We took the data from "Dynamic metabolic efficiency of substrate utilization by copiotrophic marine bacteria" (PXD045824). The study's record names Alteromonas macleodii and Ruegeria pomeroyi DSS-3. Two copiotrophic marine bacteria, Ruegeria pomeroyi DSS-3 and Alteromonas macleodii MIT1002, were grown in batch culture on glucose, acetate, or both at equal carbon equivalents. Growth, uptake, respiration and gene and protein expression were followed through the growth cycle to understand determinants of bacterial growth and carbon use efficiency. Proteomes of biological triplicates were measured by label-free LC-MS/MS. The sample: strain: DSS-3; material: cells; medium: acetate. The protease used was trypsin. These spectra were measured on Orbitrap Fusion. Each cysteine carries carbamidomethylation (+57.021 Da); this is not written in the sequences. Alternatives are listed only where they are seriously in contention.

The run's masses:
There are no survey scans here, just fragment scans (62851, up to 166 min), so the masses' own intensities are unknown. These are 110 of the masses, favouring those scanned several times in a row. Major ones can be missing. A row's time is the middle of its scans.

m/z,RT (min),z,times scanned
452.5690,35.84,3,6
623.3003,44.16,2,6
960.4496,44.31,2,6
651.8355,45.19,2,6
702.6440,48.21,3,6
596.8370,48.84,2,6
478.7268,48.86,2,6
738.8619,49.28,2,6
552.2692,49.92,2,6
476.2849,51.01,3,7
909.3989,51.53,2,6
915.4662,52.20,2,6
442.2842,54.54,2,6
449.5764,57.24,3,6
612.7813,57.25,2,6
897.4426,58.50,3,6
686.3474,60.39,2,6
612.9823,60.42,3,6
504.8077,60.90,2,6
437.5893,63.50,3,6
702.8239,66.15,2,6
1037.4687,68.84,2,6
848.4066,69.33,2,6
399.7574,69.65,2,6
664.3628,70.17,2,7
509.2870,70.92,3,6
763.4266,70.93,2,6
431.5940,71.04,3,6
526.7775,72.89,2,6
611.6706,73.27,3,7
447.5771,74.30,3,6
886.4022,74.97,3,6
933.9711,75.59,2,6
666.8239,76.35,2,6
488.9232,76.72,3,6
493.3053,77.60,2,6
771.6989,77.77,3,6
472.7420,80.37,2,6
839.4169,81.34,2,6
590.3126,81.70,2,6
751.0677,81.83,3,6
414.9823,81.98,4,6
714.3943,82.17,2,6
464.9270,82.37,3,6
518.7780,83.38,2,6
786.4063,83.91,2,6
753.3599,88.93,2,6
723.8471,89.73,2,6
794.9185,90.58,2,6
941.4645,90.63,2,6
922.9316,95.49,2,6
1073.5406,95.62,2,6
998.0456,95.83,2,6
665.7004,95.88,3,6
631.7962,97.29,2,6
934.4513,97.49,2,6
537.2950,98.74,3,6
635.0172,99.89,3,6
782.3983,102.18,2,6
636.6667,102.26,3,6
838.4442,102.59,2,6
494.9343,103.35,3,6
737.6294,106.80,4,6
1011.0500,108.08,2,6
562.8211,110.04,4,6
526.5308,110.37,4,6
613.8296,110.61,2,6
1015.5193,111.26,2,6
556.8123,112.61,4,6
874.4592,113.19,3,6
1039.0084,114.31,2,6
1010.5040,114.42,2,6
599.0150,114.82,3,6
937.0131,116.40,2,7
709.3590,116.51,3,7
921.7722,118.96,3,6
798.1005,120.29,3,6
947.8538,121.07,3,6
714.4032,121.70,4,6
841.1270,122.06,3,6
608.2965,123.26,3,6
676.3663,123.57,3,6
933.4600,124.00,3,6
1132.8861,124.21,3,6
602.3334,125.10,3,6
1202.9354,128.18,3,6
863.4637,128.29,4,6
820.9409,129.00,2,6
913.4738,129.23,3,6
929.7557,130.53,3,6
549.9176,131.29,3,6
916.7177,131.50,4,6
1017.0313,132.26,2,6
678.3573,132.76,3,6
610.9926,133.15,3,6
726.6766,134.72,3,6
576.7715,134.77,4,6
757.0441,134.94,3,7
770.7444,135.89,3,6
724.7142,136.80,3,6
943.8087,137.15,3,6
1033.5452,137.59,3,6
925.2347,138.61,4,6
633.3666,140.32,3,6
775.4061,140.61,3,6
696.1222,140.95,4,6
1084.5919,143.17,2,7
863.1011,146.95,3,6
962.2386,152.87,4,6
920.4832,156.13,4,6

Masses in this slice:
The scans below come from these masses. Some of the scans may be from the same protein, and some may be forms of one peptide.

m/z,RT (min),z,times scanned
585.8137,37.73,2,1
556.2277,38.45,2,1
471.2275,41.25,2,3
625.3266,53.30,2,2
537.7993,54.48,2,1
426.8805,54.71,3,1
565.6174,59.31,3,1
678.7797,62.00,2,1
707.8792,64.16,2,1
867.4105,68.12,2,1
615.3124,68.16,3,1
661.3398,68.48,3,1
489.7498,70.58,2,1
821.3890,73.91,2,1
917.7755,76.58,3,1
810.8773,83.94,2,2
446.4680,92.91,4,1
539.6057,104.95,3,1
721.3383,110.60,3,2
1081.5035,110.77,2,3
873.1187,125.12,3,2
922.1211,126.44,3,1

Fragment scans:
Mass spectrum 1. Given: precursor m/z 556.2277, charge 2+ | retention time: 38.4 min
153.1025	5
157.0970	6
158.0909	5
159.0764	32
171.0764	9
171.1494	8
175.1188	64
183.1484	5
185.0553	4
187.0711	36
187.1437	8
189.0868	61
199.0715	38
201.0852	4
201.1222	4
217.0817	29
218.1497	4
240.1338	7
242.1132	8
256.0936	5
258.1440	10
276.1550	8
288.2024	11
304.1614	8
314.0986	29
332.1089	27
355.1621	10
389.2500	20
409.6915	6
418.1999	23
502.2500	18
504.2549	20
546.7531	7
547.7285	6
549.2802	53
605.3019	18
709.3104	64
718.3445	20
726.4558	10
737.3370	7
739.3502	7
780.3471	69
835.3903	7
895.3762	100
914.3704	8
Putative peptide: DTDACCTLR - 99%
Ion assignments:
175.1188,y1 +R
288.2024,y2 +L
389.2500,y3 +T
549.2802,y4 +C
709.3104,y5 +C
355.1621,y5++
780.3471,y6 +A
895.3762,y7 +D
217.0817,b2 +DT
332.1089,b3 +D
158.0909,y1-NH3
199.0715,b2-H2O
314.0986,b3-H2O
189.0868,a2
159.0764,int(DA-CO)
187.0711,int(DA)

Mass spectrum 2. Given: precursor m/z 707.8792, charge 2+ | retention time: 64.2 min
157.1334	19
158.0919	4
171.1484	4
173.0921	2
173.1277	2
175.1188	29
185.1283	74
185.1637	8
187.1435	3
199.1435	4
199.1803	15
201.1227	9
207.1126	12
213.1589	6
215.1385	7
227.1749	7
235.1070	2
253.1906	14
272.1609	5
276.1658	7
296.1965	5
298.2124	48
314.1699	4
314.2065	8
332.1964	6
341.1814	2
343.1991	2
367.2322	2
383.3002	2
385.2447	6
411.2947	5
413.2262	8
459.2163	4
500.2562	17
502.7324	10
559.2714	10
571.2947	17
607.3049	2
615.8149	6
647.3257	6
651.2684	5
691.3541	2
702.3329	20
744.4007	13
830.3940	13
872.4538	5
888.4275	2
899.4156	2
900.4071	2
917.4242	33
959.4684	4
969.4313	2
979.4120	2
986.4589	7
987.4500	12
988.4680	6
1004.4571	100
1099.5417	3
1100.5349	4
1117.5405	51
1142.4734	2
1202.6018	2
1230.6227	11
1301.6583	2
Putative peptide: IAIISSQMASHTR - 99%
Ion assignments:
175.1188,y1 +R
276.1658,y2 +T
413.2262,y3 +H
500.2562,y4 +S
571.2947,y5 +A
702.3329,y6 +M
830.3940,y7 +Q
917.4242,y8 +S
459.2163,y8++
1004.4571,y9 +S
502.7324,y9++
1117.5405,y10 +I
559.2714,y10++
1230.6227,y11 +I
615.8149,y11++
1301.6583,y12 +A
185.1283,b2 +IA
298.2124,b3 +I
411.2947,b4 +I
158.0919,y1-NH3
899.4156,y8-H2O
900.4071,y8-NH3
607.3049,y11-NH3++
157.1334,a2
383.3002,a4
173.1277,int(IS-CO)
199.1803,int(II-CO)
201.1227,int(IS)
227.1749,int(II)
296.1965,int(IIS-H2O)
314.2065,int(IIS)
385.2447,int(AIIS)

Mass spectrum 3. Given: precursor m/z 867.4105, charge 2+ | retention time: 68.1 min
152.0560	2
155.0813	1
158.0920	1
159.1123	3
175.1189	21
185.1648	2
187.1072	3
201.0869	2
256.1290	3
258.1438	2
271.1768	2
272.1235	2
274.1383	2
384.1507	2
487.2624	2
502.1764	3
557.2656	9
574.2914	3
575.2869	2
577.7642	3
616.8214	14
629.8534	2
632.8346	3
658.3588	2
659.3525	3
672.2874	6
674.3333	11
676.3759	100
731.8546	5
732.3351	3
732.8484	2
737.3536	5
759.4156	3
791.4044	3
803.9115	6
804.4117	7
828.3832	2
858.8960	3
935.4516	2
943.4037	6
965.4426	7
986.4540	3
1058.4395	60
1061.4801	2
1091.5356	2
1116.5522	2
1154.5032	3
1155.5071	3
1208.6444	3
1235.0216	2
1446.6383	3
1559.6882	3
Putative peptide: AAEDDVARDDPYGALR - 99%
Ion assignments:
175.1189,y1 +R
676.3759,y6
791.4044,y7 +D
616.8214,y11++
674.3333,y12++ +D
731.8546,y13++ +D
272.1235,b3 +AAE
502.1764,b5 +DD
672.2874,b7 +VA
828.3832,b8 +R
943.4037,b9 +D
1058.4395,b10 +D
1155.5071,b11 +P
1559.6882,b15
158.0920,y1-NH3
271.1768,y2-NH3
659.3525,y6-NH3
1116.5522,y10-NH3
858.8960,precursor-NH3++
201.0869,int(AE)

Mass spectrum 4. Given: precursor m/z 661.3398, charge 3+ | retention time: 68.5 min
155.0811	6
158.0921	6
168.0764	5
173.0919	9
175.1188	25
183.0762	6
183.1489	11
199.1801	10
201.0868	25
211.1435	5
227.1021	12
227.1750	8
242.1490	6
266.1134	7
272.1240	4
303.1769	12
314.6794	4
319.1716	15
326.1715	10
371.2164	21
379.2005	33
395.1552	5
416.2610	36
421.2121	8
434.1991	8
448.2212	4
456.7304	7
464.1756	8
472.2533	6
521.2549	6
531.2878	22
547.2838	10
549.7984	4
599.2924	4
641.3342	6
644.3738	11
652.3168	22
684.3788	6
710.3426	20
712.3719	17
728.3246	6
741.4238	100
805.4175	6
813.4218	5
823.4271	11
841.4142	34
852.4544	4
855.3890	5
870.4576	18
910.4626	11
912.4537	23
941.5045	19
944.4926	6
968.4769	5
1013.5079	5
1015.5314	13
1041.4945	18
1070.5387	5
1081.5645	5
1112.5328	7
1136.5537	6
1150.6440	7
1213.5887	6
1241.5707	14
Putative peptide: IARENGAEAEAEPLDLGAR - 90%
Ion assignments:
175.1188,y1 +R
303.1769,y3 +GA
416.2610,y4 +L
531.2878,y5 +D
644.3738,y6 +L
741.4238,y7 +P
371.2164,y7++
941.5045,y9 +AE
1070.5387,y10 +E
641.3342,b6
712.3719,b7 +A
841.4142,b8 +E
421.2121,b8++
912.4537,b9 +A
456.7304,b9++
1041.4945,b10 +E
521.2549,b10++
1112.5328,b11 +A
1241.5707,b12 +E
158.0921,y1-NH3
852.4544,y8-H2O
448.2212,b9-NH3++
684.3788,a7
813.4218,a8
173.0919,int(AE-CO)
183.0762,int(AE-H2O)
183.1489,int(PL-CO)
201.0868,int(AE)
211.1435,int(PL)
227.1021,int(EP)
242.1490,int(LGA)
272.1240,int(AEA)
326.1715,int(PLD)

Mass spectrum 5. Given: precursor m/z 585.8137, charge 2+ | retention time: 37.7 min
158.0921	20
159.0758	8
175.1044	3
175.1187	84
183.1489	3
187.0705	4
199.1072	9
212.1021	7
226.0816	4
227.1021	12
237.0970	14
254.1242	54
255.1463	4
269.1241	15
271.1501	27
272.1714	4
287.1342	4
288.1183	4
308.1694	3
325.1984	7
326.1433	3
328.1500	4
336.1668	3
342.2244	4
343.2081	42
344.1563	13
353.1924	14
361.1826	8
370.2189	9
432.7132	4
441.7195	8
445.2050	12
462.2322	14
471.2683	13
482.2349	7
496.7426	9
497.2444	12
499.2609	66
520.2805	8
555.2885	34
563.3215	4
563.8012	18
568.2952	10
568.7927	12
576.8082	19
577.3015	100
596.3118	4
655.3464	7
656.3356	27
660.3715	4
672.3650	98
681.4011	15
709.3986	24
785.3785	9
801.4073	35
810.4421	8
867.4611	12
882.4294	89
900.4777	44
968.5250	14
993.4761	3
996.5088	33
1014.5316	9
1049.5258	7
Putative peptide: NRVEPITGER - 99%
Ion assignments:
175.1187,y1 +R
361.1826,y3 +GE
462.2322,y4 +T
672.3650,y6 +PI
801.4073,y7 +E
900.4777,y8 +V
271.1501,b2 +NR
370.2189,b3 +V
499.2609,b4 +E
596.3118,b5 +P
709.3986,b6 +I
810.4421,b7 +T
867.4611,b8 +G
996.5088,b9 +E
158.0921,y1-NH3
287.1342,y2-NH3
344.1563,y3-NH3
445.2050,y4-NH3
520.2805,y9-NH3++
254.1242,b2-NH3
353.1924,b3-NH3
482.2349,b4-NH3
342.2244,a3
471.2683,a4
681.4011,a6
576.8082,precursor-H2O++
577.3015,precursor-NH3++
187.0705,int(GE)
199.1072,int(EP-CO)
227.1021,int(EP)
288.1183,int(TGE)
Apparently also in the isolation window: ASQPETPDAPR, charge 2, m/z 584.78; its peaks: b2 159.0758, y2 272.1714, y3 343.2081, y5 555.2885, y6 656.3356, y7 785.3785, y8 882.4294

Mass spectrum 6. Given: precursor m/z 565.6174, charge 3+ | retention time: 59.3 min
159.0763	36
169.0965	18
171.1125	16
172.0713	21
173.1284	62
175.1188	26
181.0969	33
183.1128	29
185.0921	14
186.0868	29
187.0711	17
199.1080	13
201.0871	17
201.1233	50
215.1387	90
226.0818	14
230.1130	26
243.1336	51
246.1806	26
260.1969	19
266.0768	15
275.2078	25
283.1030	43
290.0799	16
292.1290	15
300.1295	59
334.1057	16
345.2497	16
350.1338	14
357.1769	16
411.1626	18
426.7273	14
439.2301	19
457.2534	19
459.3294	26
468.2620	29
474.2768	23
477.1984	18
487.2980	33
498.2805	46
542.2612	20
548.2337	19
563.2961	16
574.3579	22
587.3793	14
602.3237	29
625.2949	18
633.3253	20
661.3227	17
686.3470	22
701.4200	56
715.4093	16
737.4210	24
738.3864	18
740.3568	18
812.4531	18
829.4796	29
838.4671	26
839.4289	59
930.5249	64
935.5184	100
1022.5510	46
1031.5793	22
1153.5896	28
Putative peptide: IENGQMSPTYDALKK - 99%
Ion assignments:
275.2078,y2 +KK
459.3294,y4 +AL
574.3579,y5 +D
737.4210,y6 +Y
838.4671,y7 +T
935.5184,y8 +P
468.2620,y8++
1022.5510,y9 +S
1153.5896,y10 +M
243.1336,b2 +IE
357.1769,b3 +N
542.2612,b5 +GQ
661.3227,y12-NH3++
215.1387,a2
300.1295,int(NGQ)
350.1338,int(YDA)
477.1984,int(PTYD)
548.2337,int(PTYDA)
Apparently also in the isolation window: VTTQNLEVVK, charge 2, m/z 565.82; its peaks: b2 201.1233, y2 246.1806, y3 345.2497, y5 587.3793, y6 701.4200, y7 829.4796, y8 930.5249, y9 1031.5793

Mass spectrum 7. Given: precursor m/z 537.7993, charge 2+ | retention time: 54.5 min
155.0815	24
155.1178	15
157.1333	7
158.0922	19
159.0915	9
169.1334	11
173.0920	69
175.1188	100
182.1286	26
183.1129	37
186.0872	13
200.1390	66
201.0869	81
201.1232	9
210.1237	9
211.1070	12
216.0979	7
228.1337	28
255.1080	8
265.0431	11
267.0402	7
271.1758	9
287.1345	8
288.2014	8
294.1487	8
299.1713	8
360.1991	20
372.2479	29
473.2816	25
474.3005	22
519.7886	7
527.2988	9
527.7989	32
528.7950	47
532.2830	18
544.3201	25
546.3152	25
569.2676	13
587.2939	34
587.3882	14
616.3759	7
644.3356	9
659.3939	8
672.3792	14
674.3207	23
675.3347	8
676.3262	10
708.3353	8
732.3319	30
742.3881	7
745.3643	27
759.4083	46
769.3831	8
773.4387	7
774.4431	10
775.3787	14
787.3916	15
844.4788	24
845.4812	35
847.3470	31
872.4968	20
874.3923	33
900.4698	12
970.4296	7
Putative peptide: ESDRLSVLR - 99%
Ion assignments:
175.1188,y1 +R
288.2014,y2 +L
474.3005,y4 +SV
587.3882,y5 +L
372.2479,y6++ +R
473.2816,y8++ +SD
787.3916,b7
900.4698,b8 +L
158.0922,y1-NH3
271.1758,y2-NH3
769.3831,b7-H2O
528.7950,precursor-H2O++
Apparently also in the isolation window: QVANLGWKR, charge 2, m/z 536.31; its peaks: b2 228.1337, b3 299.1713, y4 546.3152, y5 659.3939, y6 773.4387, y7 844.4788

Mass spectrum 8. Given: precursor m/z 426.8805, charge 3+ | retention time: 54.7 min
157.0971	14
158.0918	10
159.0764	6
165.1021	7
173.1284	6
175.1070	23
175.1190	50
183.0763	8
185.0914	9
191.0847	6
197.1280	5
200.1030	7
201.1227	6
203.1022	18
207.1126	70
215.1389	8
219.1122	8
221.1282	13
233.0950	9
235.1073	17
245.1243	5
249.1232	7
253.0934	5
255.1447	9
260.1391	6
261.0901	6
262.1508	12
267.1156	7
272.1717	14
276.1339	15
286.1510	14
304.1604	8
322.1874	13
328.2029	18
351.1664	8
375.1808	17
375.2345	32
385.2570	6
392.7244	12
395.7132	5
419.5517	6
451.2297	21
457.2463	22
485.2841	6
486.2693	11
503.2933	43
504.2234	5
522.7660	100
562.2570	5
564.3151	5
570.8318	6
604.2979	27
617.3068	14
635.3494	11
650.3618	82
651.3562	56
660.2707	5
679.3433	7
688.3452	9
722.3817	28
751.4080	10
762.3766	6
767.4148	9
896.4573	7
Putative peptide: AYMEENRLPR - 99%
Ion assignments:
175.1190,y1 +R
272.1717,y2 +P
385.2570,y3 +L
328.2029,y5++ +NR
392.7244,y6++ +E
457.2463,y7++ +E
522.7660,y8++ +M
604.2979,y9++ +Y
235.1073,b2 +AY
158.0918,y1-NH3
255.1447,y2-NH3
767.4148,y6-NH3
896.4573,y7-NH3
207.1126,a2

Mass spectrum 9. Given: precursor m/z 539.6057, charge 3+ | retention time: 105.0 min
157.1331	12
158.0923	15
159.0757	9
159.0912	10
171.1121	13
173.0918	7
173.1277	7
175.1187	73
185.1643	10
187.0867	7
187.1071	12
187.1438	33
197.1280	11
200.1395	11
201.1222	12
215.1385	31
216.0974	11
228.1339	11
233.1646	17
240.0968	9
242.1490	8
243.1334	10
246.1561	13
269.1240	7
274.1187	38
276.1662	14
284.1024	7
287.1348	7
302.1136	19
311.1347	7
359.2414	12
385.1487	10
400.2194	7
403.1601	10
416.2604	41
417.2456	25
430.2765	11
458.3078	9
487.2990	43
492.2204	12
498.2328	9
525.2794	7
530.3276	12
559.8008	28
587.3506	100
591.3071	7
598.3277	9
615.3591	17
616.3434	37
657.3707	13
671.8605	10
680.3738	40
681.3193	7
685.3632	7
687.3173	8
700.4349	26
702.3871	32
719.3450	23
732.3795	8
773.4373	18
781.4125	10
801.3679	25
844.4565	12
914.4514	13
Putative peptide: DWTLEQAASQAGLAR - 99%
Ion assignments:
175.1187,y1 +R
246.1561,y2 +A
359.2414,y3 +L
416.2604,y4 +G
487.2990,y5 +A
615.3591,y6 +Q
702.3871,y7 +S
773.4373,y8 +A
844.4565,y9 +A
302.1136,b2 +DW
403.1601,b3 +T
158.0923,y1-NH3
598.3277,y6-NH3
685.3632,y7-NH3
284.1024,b2-H2O
385.1487,b3-H2O
498.2328,b4-H2O
274.1187,a2
242.1490,int(AGL)
269.1240,int(ASQ-H2O)
287.1348,int(ASQ)
159.0912,immonium W

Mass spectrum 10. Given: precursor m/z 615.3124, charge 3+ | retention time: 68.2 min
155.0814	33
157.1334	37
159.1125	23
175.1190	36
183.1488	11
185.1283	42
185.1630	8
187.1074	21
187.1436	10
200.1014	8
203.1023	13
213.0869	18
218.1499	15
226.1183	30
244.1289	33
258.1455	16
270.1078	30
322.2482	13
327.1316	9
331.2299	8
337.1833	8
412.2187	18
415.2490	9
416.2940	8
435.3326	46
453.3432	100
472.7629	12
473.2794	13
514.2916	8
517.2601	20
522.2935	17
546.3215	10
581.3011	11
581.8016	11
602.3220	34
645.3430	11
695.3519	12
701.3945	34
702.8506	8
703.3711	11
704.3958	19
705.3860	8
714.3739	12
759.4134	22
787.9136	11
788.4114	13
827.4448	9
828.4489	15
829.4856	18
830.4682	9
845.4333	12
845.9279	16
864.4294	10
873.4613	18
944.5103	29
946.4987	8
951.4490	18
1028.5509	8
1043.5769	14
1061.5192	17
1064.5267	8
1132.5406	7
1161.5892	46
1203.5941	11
Putative peptide: GPDGIDKPLSCSASQLAK - 99%
Ion assignments:
218.1499,y2 +AK
331.2299,y3 +L
546.3215,y5 +SQ
704.3958,y7 +SA
864.4294,y8 +C
951.4490,y9 +S
1064.5267,y10 +L
1161.5892,y11 +P
581.3011,y11++
645.3430,y12++ +K
702.8506,y13++ +D
759.4134,y14++ +I
787.9136,y15++ +G
845.4333,y16++ +D
155.0814,b2 +GP
270.1078,b3 +D
327.1316,b4 +G
581.8016,y11++ iso1
788.4114,y15++ iso1
845.9279,y16++ iso1
Apparently also in the isolation window: ALVDKVEQVAR, charge 2, m/z 614.36; its peaks: y1 175.1190, b2 185.1283, y4 473.2794, y5 602.3220, y6 701.3945, y7 829.4856, y8 944.5103, y9 1043.5769

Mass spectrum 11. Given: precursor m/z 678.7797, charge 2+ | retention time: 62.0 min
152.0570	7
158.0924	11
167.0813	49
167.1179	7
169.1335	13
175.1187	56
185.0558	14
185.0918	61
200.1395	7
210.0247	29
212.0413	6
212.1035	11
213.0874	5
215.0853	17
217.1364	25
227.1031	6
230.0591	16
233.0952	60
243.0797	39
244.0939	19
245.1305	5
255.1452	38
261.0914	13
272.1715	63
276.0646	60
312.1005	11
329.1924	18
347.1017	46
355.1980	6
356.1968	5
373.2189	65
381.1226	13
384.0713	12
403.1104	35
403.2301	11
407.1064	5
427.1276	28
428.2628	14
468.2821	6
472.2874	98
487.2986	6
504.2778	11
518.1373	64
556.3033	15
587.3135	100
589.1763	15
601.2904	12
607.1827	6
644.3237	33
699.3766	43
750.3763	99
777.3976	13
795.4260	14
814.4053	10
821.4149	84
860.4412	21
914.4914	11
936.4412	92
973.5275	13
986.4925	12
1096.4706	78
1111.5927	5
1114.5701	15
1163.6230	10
Putative peptide: EMCDAYDVTPR - 99%
Ion assignments:
175.1187,y1 +R
272.1715,y2 +P
373.2189,y3 +T
472.2874,y4 +V
587.3135,y5 +D
750.3763,y6 +Y
821.4149,y7 +A
936.4412,y8 +D
1096.4706,y9 +C
261.0914,b2 +EM
607.1827,b5 +CDA
158.0924,y1-NH3
255.1452,y2-NH3
243.0797,b2-H2O
403.1104,b3-H2O
518.1373,b4-H2O
589.1763,b5-H2O
233.0952,a2
276.0646,int(CD)
347.1017,int(CDA)
407.1064,int(MCD)

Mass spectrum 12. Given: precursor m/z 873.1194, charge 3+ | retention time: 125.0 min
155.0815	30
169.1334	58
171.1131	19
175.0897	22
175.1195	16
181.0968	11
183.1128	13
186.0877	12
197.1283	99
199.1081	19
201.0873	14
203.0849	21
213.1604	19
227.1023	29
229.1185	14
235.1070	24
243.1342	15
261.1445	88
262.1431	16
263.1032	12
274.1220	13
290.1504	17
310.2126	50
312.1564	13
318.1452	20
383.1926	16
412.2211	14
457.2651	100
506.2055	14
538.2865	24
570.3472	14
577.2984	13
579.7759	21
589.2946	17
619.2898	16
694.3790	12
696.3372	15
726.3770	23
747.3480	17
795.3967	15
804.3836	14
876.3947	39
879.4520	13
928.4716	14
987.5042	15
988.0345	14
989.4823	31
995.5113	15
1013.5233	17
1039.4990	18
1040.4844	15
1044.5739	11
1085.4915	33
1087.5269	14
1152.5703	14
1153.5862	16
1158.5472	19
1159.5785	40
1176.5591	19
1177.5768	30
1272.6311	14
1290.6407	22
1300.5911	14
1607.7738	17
Putative peptide: AMAEQLAGRPVDLLICNAGVYLDK - 90%
Ion assignments:
262.1431,y2 +DK
538.2865,y4 +YL
694.3790,y6 +GV
879.4520,y8 +NA
1039.4990,y9 +C
1152.5703,y10 +I
203.0849,b2 +AM
274.1220,b3 +A
928.4716,b9
175.0897,a2
Apparently also in the isolation window: IAQEANVSTVPGYMGLIEDADEAVK, charge 3, m/z 874.10; its peaks: b7 726.3770, y7 747.3480, y8 876.3947, y9 989.4823, b10 1013.5233, y11 1159.5785

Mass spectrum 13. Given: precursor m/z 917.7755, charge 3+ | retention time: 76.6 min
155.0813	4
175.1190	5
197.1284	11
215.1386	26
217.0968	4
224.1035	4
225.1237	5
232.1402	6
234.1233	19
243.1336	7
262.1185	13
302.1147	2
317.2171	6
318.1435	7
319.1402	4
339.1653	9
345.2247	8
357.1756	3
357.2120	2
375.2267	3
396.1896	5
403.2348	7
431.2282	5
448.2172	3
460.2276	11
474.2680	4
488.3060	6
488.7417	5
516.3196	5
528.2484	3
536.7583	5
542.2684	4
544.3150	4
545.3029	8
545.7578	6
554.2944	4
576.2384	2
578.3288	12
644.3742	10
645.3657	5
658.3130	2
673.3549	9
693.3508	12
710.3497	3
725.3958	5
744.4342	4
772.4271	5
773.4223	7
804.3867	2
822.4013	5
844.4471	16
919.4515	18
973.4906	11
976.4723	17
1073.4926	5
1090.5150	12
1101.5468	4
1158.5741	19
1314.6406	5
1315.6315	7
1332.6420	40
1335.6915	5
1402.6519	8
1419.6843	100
Putative peptide: SLTRDEAYHAM[Oxidation]KMVLANEVTGDQR - 35%; or SLTRDEAYHAMKM[Oxidation]VLANEVTGDQR - 10%; or SFRMLSYSLDEVYQECLERLGR - 5%
Ion assignments, taking the likeliest candidate:
175.1190,y1 +R
804.3867,y7
1332.6420,y12
1073.4926,b9
1419.6843,b12 +AM[Oxidation]K
710.3497,b12++
658.3130,y6-NH3
1314.6406,y12-H2O
1315.6315,y12-NH3
528.2484,b9-H2O++
1402.6519,b12-NH3
1158.5741,b21-H2O++

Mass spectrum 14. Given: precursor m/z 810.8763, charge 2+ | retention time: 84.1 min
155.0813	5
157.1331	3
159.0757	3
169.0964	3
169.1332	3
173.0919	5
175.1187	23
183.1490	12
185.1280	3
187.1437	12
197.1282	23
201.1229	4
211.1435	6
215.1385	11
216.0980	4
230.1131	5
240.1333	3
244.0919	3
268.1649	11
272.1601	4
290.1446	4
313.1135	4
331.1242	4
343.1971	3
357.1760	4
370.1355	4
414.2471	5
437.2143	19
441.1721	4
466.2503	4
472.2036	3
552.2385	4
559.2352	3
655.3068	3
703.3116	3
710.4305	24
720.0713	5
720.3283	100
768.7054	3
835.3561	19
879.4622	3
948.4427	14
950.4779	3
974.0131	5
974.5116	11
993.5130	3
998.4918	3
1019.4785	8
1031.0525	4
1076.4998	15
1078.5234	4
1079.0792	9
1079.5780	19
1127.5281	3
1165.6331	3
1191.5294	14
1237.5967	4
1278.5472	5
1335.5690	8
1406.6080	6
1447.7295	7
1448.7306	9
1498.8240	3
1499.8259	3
Putative peptide: no peptide assigned

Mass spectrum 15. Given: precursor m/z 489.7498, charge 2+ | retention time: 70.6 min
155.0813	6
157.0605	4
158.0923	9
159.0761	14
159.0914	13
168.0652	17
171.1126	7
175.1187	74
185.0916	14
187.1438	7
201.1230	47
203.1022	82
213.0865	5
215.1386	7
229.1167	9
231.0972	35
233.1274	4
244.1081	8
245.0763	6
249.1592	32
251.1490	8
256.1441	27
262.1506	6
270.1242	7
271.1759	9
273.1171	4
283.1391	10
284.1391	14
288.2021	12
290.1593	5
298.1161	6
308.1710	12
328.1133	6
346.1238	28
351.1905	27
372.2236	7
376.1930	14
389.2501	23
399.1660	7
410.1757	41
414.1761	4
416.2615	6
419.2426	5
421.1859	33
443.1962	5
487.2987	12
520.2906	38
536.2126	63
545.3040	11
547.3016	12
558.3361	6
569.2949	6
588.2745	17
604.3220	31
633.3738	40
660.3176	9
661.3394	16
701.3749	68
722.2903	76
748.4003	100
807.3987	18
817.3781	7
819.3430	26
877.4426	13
Putative peptide: TEDLMTIR - 99%
Ion assignments:
175.1187,y1 +R
288.2021,y2 +I
389.2501,y3 +T
520.2906,y4 +M
633.3738,y5 +L
748.4003,y6 +D
877.4426,y7 +E
231.0972,b2 +TE
346.1238,b3 +D
158.0923,y1-NH3
271.1759,y2-NH3
372.2236,y3-NH3
213.0865,b2-H2O
328.1133,b3-H2O
203.1022,a2
Apparently also in the isolation window: SAPWDMDR, charge 2, m/z 489.21; its peaks: b2 159.0761, y3 421.1859, y4 536.2126, y5 722.2903, y6 819.3430

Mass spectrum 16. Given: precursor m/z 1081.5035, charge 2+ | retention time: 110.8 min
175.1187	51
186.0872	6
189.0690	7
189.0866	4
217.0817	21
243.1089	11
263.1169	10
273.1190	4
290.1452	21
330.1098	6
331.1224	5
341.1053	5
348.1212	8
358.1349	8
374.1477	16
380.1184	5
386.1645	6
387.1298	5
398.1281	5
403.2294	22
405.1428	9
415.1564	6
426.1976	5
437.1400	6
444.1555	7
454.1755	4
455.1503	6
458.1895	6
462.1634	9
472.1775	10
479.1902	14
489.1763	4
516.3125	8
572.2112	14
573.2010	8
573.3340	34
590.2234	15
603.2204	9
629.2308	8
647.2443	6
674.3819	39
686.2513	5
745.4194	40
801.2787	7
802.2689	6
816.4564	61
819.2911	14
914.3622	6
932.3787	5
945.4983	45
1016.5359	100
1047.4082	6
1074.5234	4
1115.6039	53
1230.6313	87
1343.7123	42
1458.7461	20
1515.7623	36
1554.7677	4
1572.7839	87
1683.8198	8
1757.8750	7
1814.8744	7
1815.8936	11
Putative peptide: TDMGGQGGDIDVAEAATGLIDR - 99%
Ion assignments:
175.1187,y1 +R
290.1452,y2 +D
403.2294,y3 +I
516.3125,y4 +L
573.3340,y5 +G
674.3819,y6 +T
745.4194,y7 +A
816.4564,y8 +A
945.4983,y9 +E
1016.5359,y10 +A
1115.6039,y11 +V
1230.6313,y12 +D
1343.7123,y13 +I
1458.7461,y14 +D
1515.7623,y15 +G
1572.7839,y16 +G
1757.8750,y18 +GQ
1814.8744,y19 +G
217.0817,b2 +TD
348.1212,b3 +M
405.1428,b4 +G
462.1634,b5 +G
590.2234,b6 +Q
647.2443,b7 +G
819.2911,b9 +GD
932.3787,b10 +I
1047.4082,b11 +D
273.1190,y2-NH3
1554.7677,y16-H2O
1683.8198,y17-NH3
330.1098,b3-H2O
387.1298,b4-H2O
444.1555,b5-H2O
572.2112,b6-H2O
573.2010,b6-NH3
629.2308,b7-H2O
686.2513,b8-H2O
801.2787,b9-H2O
802.2689,b9-NH3
914.3622,b10-H2O
189.0866,a2
186.0872,int(GQ)
189.0690,int(MG)
243.1089,int(GGQ)
358.1349,int(QGGD)
374.1477,int(MGGQ)

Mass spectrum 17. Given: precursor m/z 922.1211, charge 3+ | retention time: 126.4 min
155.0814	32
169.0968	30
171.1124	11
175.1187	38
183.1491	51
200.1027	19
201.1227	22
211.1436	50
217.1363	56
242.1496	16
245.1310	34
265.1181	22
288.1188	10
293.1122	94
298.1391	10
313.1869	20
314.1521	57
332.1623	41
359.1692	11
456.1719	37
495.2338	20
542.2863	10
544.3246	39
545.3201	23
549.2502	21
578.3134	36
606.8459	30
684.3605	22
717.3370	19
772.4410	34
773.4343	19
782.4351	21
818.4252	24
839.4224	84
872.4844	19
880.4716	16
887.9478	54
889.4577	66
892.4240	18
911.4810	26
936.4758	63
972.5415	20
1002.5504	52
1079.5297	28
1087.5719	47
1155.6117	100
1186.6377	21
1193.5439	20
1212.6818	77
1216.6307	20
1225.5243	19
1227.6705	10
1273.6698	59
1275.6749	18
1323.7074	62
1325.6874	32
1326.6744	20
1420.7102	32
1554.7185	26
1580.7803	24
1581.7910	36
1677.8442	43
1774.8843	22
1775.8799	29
Putative peptide: unknown
Seems to contain ions of: MLSIFDQGPPPPCPAPFNLAAHVMR, charge 3, m/z 921.79; its peaks: y1 175.1187, b2 245.1310, b3 332.1623, y4 542.2863, y6 684.3605, b8 892.4240, y10 1155.6117, y12 1323.7074, y14 1580.7803, y15 1677.8442, y16 1774.8843

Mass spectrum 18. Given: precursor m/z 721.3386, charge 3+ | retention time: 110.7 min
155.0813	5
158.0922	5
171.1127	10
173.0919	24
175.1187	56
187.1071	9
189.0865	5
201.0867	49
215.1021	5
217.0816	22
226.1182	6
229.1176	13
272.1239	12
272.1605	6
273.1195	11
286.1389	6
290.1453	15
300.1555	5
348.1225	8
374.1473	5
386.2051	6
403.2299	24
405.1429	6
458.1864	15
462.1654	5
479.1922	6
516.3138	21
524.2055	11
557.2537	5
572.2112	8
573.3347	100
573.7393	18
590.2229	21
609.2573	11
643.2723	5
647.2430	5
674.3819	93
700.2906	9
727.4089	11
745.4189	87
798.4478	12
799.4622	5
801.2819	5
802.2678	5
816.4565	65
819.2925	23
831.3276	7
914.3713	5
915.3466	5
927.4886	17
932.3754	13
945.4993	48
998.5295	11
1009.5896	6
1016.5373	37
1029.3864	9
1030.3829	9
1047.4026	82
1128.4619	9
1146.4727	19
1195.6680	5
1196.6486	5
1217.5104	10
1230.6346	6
Same neutral mass as scan 16, in a different charge state and at about the same time. Shared peaks include scan 16's y4, y5, y6, y7, y8, y9, y10 and y12.
Putative peptide: TDMGGQGGDIDVAEAATGLIDR - 99%
Ion assignments:
175.1187,y1 +R
290.1453,y2 +D
403.2299,y3 +I
516.3138,y4 +L
573.3347,y5 +G
674.3819,y6 +T
745.4189,y7 +A
816.4565,y8 +A
945.4993,y9 +E
1016.5373,y10 +A
1230.6346,y12 +DV
217.0816,b2 +TD
348.1225,b3 +M
405.1429,b4 +G
462.1654,b5 +G
590.2229,b6 +Q
647.2430,b7 +G
819.2925,b9 +GD
932.3754,b10 +I
1047.4026,b11 +D
1146.4727,b12 +V
1217.5104,b13 +A
158.0922,y1-NH3
273.1195,y2-NH3
386.2051,y3-NH3
727.4089,y7-H2O
798.4478,y8-H2O
927.4886,y9-H2O
998.5295,y10-H2O
572.2112,b6-H2O
801.2819,b9-H2O
802.2678,b9-NH3
914.3713,b10-H2O
915.3466,b10-NH3
1029.3864,b11-H2O
1030.3829,b11-NH3
1128.4619,b12-H2O
189.0865,a2
155.0813,int(AT-H2O)
171.1127,int(VA)
173.0919,int(AT)
187.1071,int(DV-CO)
201.0867,int(AE)
215.1021,int(DV)
229.1176,int(DI)
272.1239,int(AEA)
272.1605,int(TGL)
286.1389,int(GDI)
300.1555,int(VAE)
374.1473,int(MGGQ)

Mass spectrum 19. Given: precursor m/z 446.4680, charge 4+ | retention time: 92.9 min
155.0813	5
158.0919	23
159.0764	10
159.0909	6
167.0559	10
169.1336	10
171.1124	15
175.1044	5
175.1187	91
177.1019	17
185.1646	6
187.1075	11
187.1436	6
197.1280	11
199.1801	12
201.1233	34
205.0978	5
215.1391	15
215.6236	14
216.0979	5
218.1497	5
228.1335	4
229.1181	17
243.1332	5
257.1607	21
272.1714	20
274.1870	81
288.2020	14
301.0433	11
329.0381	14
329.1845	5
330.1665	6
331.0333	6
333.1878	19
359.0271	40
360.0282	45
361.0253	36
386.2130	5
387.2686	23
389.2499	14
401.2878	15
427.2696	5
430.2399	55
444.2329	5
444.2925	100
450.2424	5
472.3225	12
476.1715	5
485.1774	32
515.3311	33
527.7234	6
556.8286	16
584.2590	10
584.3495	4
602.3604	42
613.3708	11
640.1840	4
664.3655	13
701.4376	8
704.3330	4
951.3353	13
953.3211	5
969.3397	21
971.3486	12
Putative peptide: unidentified

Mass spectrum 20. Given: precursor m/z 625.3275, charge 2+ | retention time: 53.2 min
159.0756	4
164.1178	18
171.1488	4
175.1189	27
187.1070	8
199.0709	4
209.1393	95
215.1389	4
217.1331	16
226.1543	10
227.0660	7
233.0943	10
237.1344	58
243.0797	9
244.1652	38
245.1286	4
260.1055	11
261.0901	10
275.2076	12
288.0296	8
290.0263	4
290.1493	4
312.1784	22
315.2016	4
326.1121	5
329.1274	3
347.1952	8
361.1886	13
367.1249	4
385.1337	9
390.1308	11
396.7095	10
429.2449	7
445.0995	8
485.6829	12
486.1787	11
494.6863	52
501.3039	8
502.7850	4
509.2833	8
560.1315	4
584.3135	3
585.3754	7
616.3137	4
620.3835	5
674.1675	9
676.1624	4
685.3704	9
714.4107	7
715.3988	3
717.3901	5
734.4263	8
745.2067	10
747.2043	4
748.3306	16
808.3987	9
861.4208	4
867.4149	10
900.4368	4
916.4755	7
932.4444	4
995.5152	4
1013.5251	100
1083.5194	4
Putative peptide: HVPSDETRPVL - 90%
Ion assignments:
585.3754,y5
714.4107,y6 +E
916.4755,y8 +SD
1013.5251,y9 +P
237.1344,b2 +HV
995.5152,y9-H2O
748.3306,b7-H2O
209.1393,a2
616.3137,precursor-H2O++

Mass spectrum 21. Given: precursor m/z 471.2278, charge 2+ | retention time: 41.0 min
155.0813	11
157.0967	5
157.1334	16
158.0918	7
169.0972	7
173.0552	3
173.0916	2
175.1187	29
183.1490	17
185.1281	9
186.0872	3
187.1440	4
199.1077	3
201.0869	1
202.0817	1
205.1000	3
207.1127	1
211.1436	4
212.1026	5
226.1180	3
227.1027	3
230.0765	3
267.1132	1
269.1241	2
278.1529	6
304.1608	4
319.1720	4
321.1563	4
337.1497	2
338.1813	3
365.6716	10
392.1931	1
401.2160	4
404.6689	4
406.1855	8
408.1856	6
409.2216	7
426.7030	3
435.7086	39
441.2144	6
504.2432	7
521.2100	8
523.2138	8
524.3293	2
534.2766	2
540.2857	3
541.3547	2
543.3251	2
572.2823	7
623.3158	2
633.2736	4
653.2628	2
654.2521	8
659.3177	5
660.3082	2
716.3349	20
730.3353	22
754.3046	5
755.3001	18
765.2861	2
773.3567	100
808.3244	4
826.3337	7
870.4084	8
Putative peptide: APGGSYAYR - 99%
Ion assignments:
175.1187,y1 +R
338.1813,y2 +Y
409.2216,y3 +A
572.2823,y4 +Y
659.3177,y5 +S
716.3349,y6 +G
773.3567,y7 +G
870.4084,y8 +P
435.7086,y8++
169.0972,b2 +AP
226.1180,b3 +G
158.0918,y1-NH3
321.1563,y2-NH3
392.1931,y3-NH3
426.7030,y8-H2O++
155.0813,int(PG)
202.0817,int(GGS)
212.1026,int(PGG)

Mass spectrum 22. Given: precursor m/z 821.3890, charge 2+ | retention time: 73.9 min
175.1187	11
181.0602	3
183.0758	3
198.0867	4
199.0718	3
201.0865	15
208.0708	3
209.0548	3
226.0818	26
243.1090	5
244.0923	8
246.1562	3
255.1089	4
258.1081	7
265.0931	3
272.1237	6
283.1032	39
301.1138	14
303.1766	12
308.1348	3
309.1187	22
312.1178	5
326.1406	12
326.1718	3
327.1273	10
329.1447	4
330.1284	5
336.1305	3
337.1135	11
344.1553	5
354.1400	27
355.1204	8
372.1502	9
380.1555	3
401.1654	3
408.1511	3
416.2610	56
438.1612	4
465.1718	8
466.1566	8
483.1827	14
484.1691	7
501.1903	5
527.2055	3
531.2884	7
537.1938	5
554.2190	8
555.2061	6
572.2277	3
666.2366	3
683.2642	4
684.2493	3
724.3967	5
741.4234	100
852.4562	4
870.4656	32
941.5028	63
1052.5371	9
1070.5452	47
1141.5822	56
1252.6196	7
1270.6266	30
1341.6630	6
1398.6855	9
Against scan 4, the neutral mass is about 340.23 Da lighter. The peaks in common include that scan's y1, y3, y4, y5, y7, y9 and y10. Moved by the same mass: that scan's b8 to 501.1903 (b5 here), b9 to 572.2277 (b6 here).
Putative peptide: ENGAEAEAEPLDLGAR - 99%
Ion assignments:
175.1187,y1 +R
246.1562,y2 +A
303.1766,y3 +G
416.2610,y4 +L
531.2884,y5 +D
741.4234,y7 +PL
870.4656,y8 +E
941.5028,y9 +A
1070.5452,y10 +E
1141.5822,y11 +A
1270.6266,y12 +E
1341.6630,y13 +A
1398.6855,y14 +G
244.0923,b2 +EN
301.1138,b3 +G
372.1502,b4 +A
501.1903,b5 +E
572.2277,b6 +A
724.3967,y7-NH3
852.4562,y8-H2O
1052.5371,y10-H2O
1252.6196,y12-H2O
226.0818,b2-H2O
283.1032,b3-H2O
354.1400,b4-H2O
355.1204,b4-NH3
483.1827,b5-H2O
484.1691,b5-NH3
554.2190,b6-H2O
555.2061,b6-NH3
683.2642,b7-H2O
684.2493,b7-NH3
344.1553,a4
183.0758,int(AE-H2O)
201.0865,int(AE)
243.1090,int(NGA)
258.1081,int(GAE)
272.1237,int(AEA)
312.1178,int(EAE-H2O)
326.1718,int(PLD)
329.1447,int(GAEA)
330.1284,int(EAE)
401.1654,int(AEAE)

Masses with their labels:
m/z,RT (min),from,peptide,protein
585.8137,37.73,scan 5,NRVEPITGER,Restriction endonuclease type II NotI domain-containing protein (Q5LUK6)
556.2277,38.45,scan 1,DTDACCTLR,cysH
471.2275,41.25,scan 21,APGGSYAYR,"Oxidoreductase, short-chain dehydrogenase/reductase family (Q5LP01)"
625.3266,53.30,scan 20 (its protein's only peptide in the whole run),HVPSDETRPVL,"Membrane protein, putative (Q5LV52) (rests on one peptide)"
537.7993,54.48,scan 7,ESDRLSVLR,Restriction endonuclease type II NotI domain-containing protein (Q5LUK6)
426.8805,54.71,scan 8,AYMEENRLPR,cysH
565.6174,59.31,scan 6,IENGQMSPTYDALKK,"DNA-binding protein, putative (Q5LRQ7)"
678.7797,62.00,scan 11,EMCDAYDVTPR,"Transcriptional regulator, merR family (Q5LPD4)"
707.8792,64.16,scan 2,IAIISSQMASHTR,"Oxidoreductase, short-chain dehydrogenase/reductase family (Q5LP01)"
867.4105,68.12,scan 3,AAEDDVARDDPYGALR,cysH
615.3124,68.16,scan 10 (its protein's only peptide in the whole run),GPDGIDKPLSCSASQLAK,recQ (rests on one peptide)
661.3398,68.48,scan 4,IARENGAEAEAEPLDLGAR,"DNA-binding protein, putative (Q5LRQ7)"
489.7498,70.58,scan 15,TEDLMTIR,"Transcriptional regulator, merR family (Q5LPD4)"
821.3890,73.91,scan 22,ENGAEAEAEPLDLGAR,"DNA-binding protein, putative (Q5LRQ7)"
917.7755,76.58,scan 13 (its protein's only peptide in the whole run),SLTRDEAYHAM[Oxidation]KMVLANEVTGDQR (only a guess),"Glycosyl transferase family, a/b domain protein (A0AB36FVD5), if the peptide is right (rests on one peptide)"
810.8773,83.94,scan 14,unlabelled,-
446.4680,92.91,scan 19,unlabelled,-
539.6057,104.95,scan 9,DWTLEQAASQAGLAR,"DNA-binding protein, putative (Q5LRQ7)"
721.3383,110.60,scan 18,TDMGGQGGDIDVAEAATGLIDR,"Oxidoreductase, short-chain dehydrogenase/reductase family (Q5LP01)"
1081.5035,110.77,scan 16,TDMGGQGGDIDVAEAATGLIDR,"Oxidoreductase, short-chain dehydrogenase/reductase family (Q5LP01)"
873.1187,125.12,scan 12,AMAEQLAGRPVDLLICNAGVYLDK,"Oxidoreductase, short-chain dehydrogenase/reductase family (Q5LP01)"
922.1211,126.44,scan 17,unlabelled,-

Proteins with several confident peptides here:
- Scans 1, 3 and 8: 3 peptides of Adenosine 5'-phosphosulfate reductase (cysH, Q5LQ61). These scans cover residues 106-121, 124-132 and 189-198 of its 253 residues.
- Scans 2, 12, 16, 18 and 21: 4 peptides of Oxidoreductase, short-chain dehydrogenase/reductase family (SPO3051, Q5LP01). These scans cover residues 50-73, 114-135 and 169-190 of its 212 residues.
- Scans 4, 6, 9 and 22: 4 peptides of DNA-binding protein, putative (SPO2068, Q5LRQ7). These scans cover residues 12-30, 39-53 and 59-73 of its 207 residues.
- Scans 5 and 7: 2 peptides of Restriction endonuclease type II NotI domain-containing protein (SPO1048, Q5LUK6). These scans cover residues 61-69 and 110-119 of its 341 residues.
- Scans 11 and 15: 2 peptides of Transcriptional regulator, merR family (SPO2914, Q5LPD4). These scans cover residues 2-20 of its 133 residues.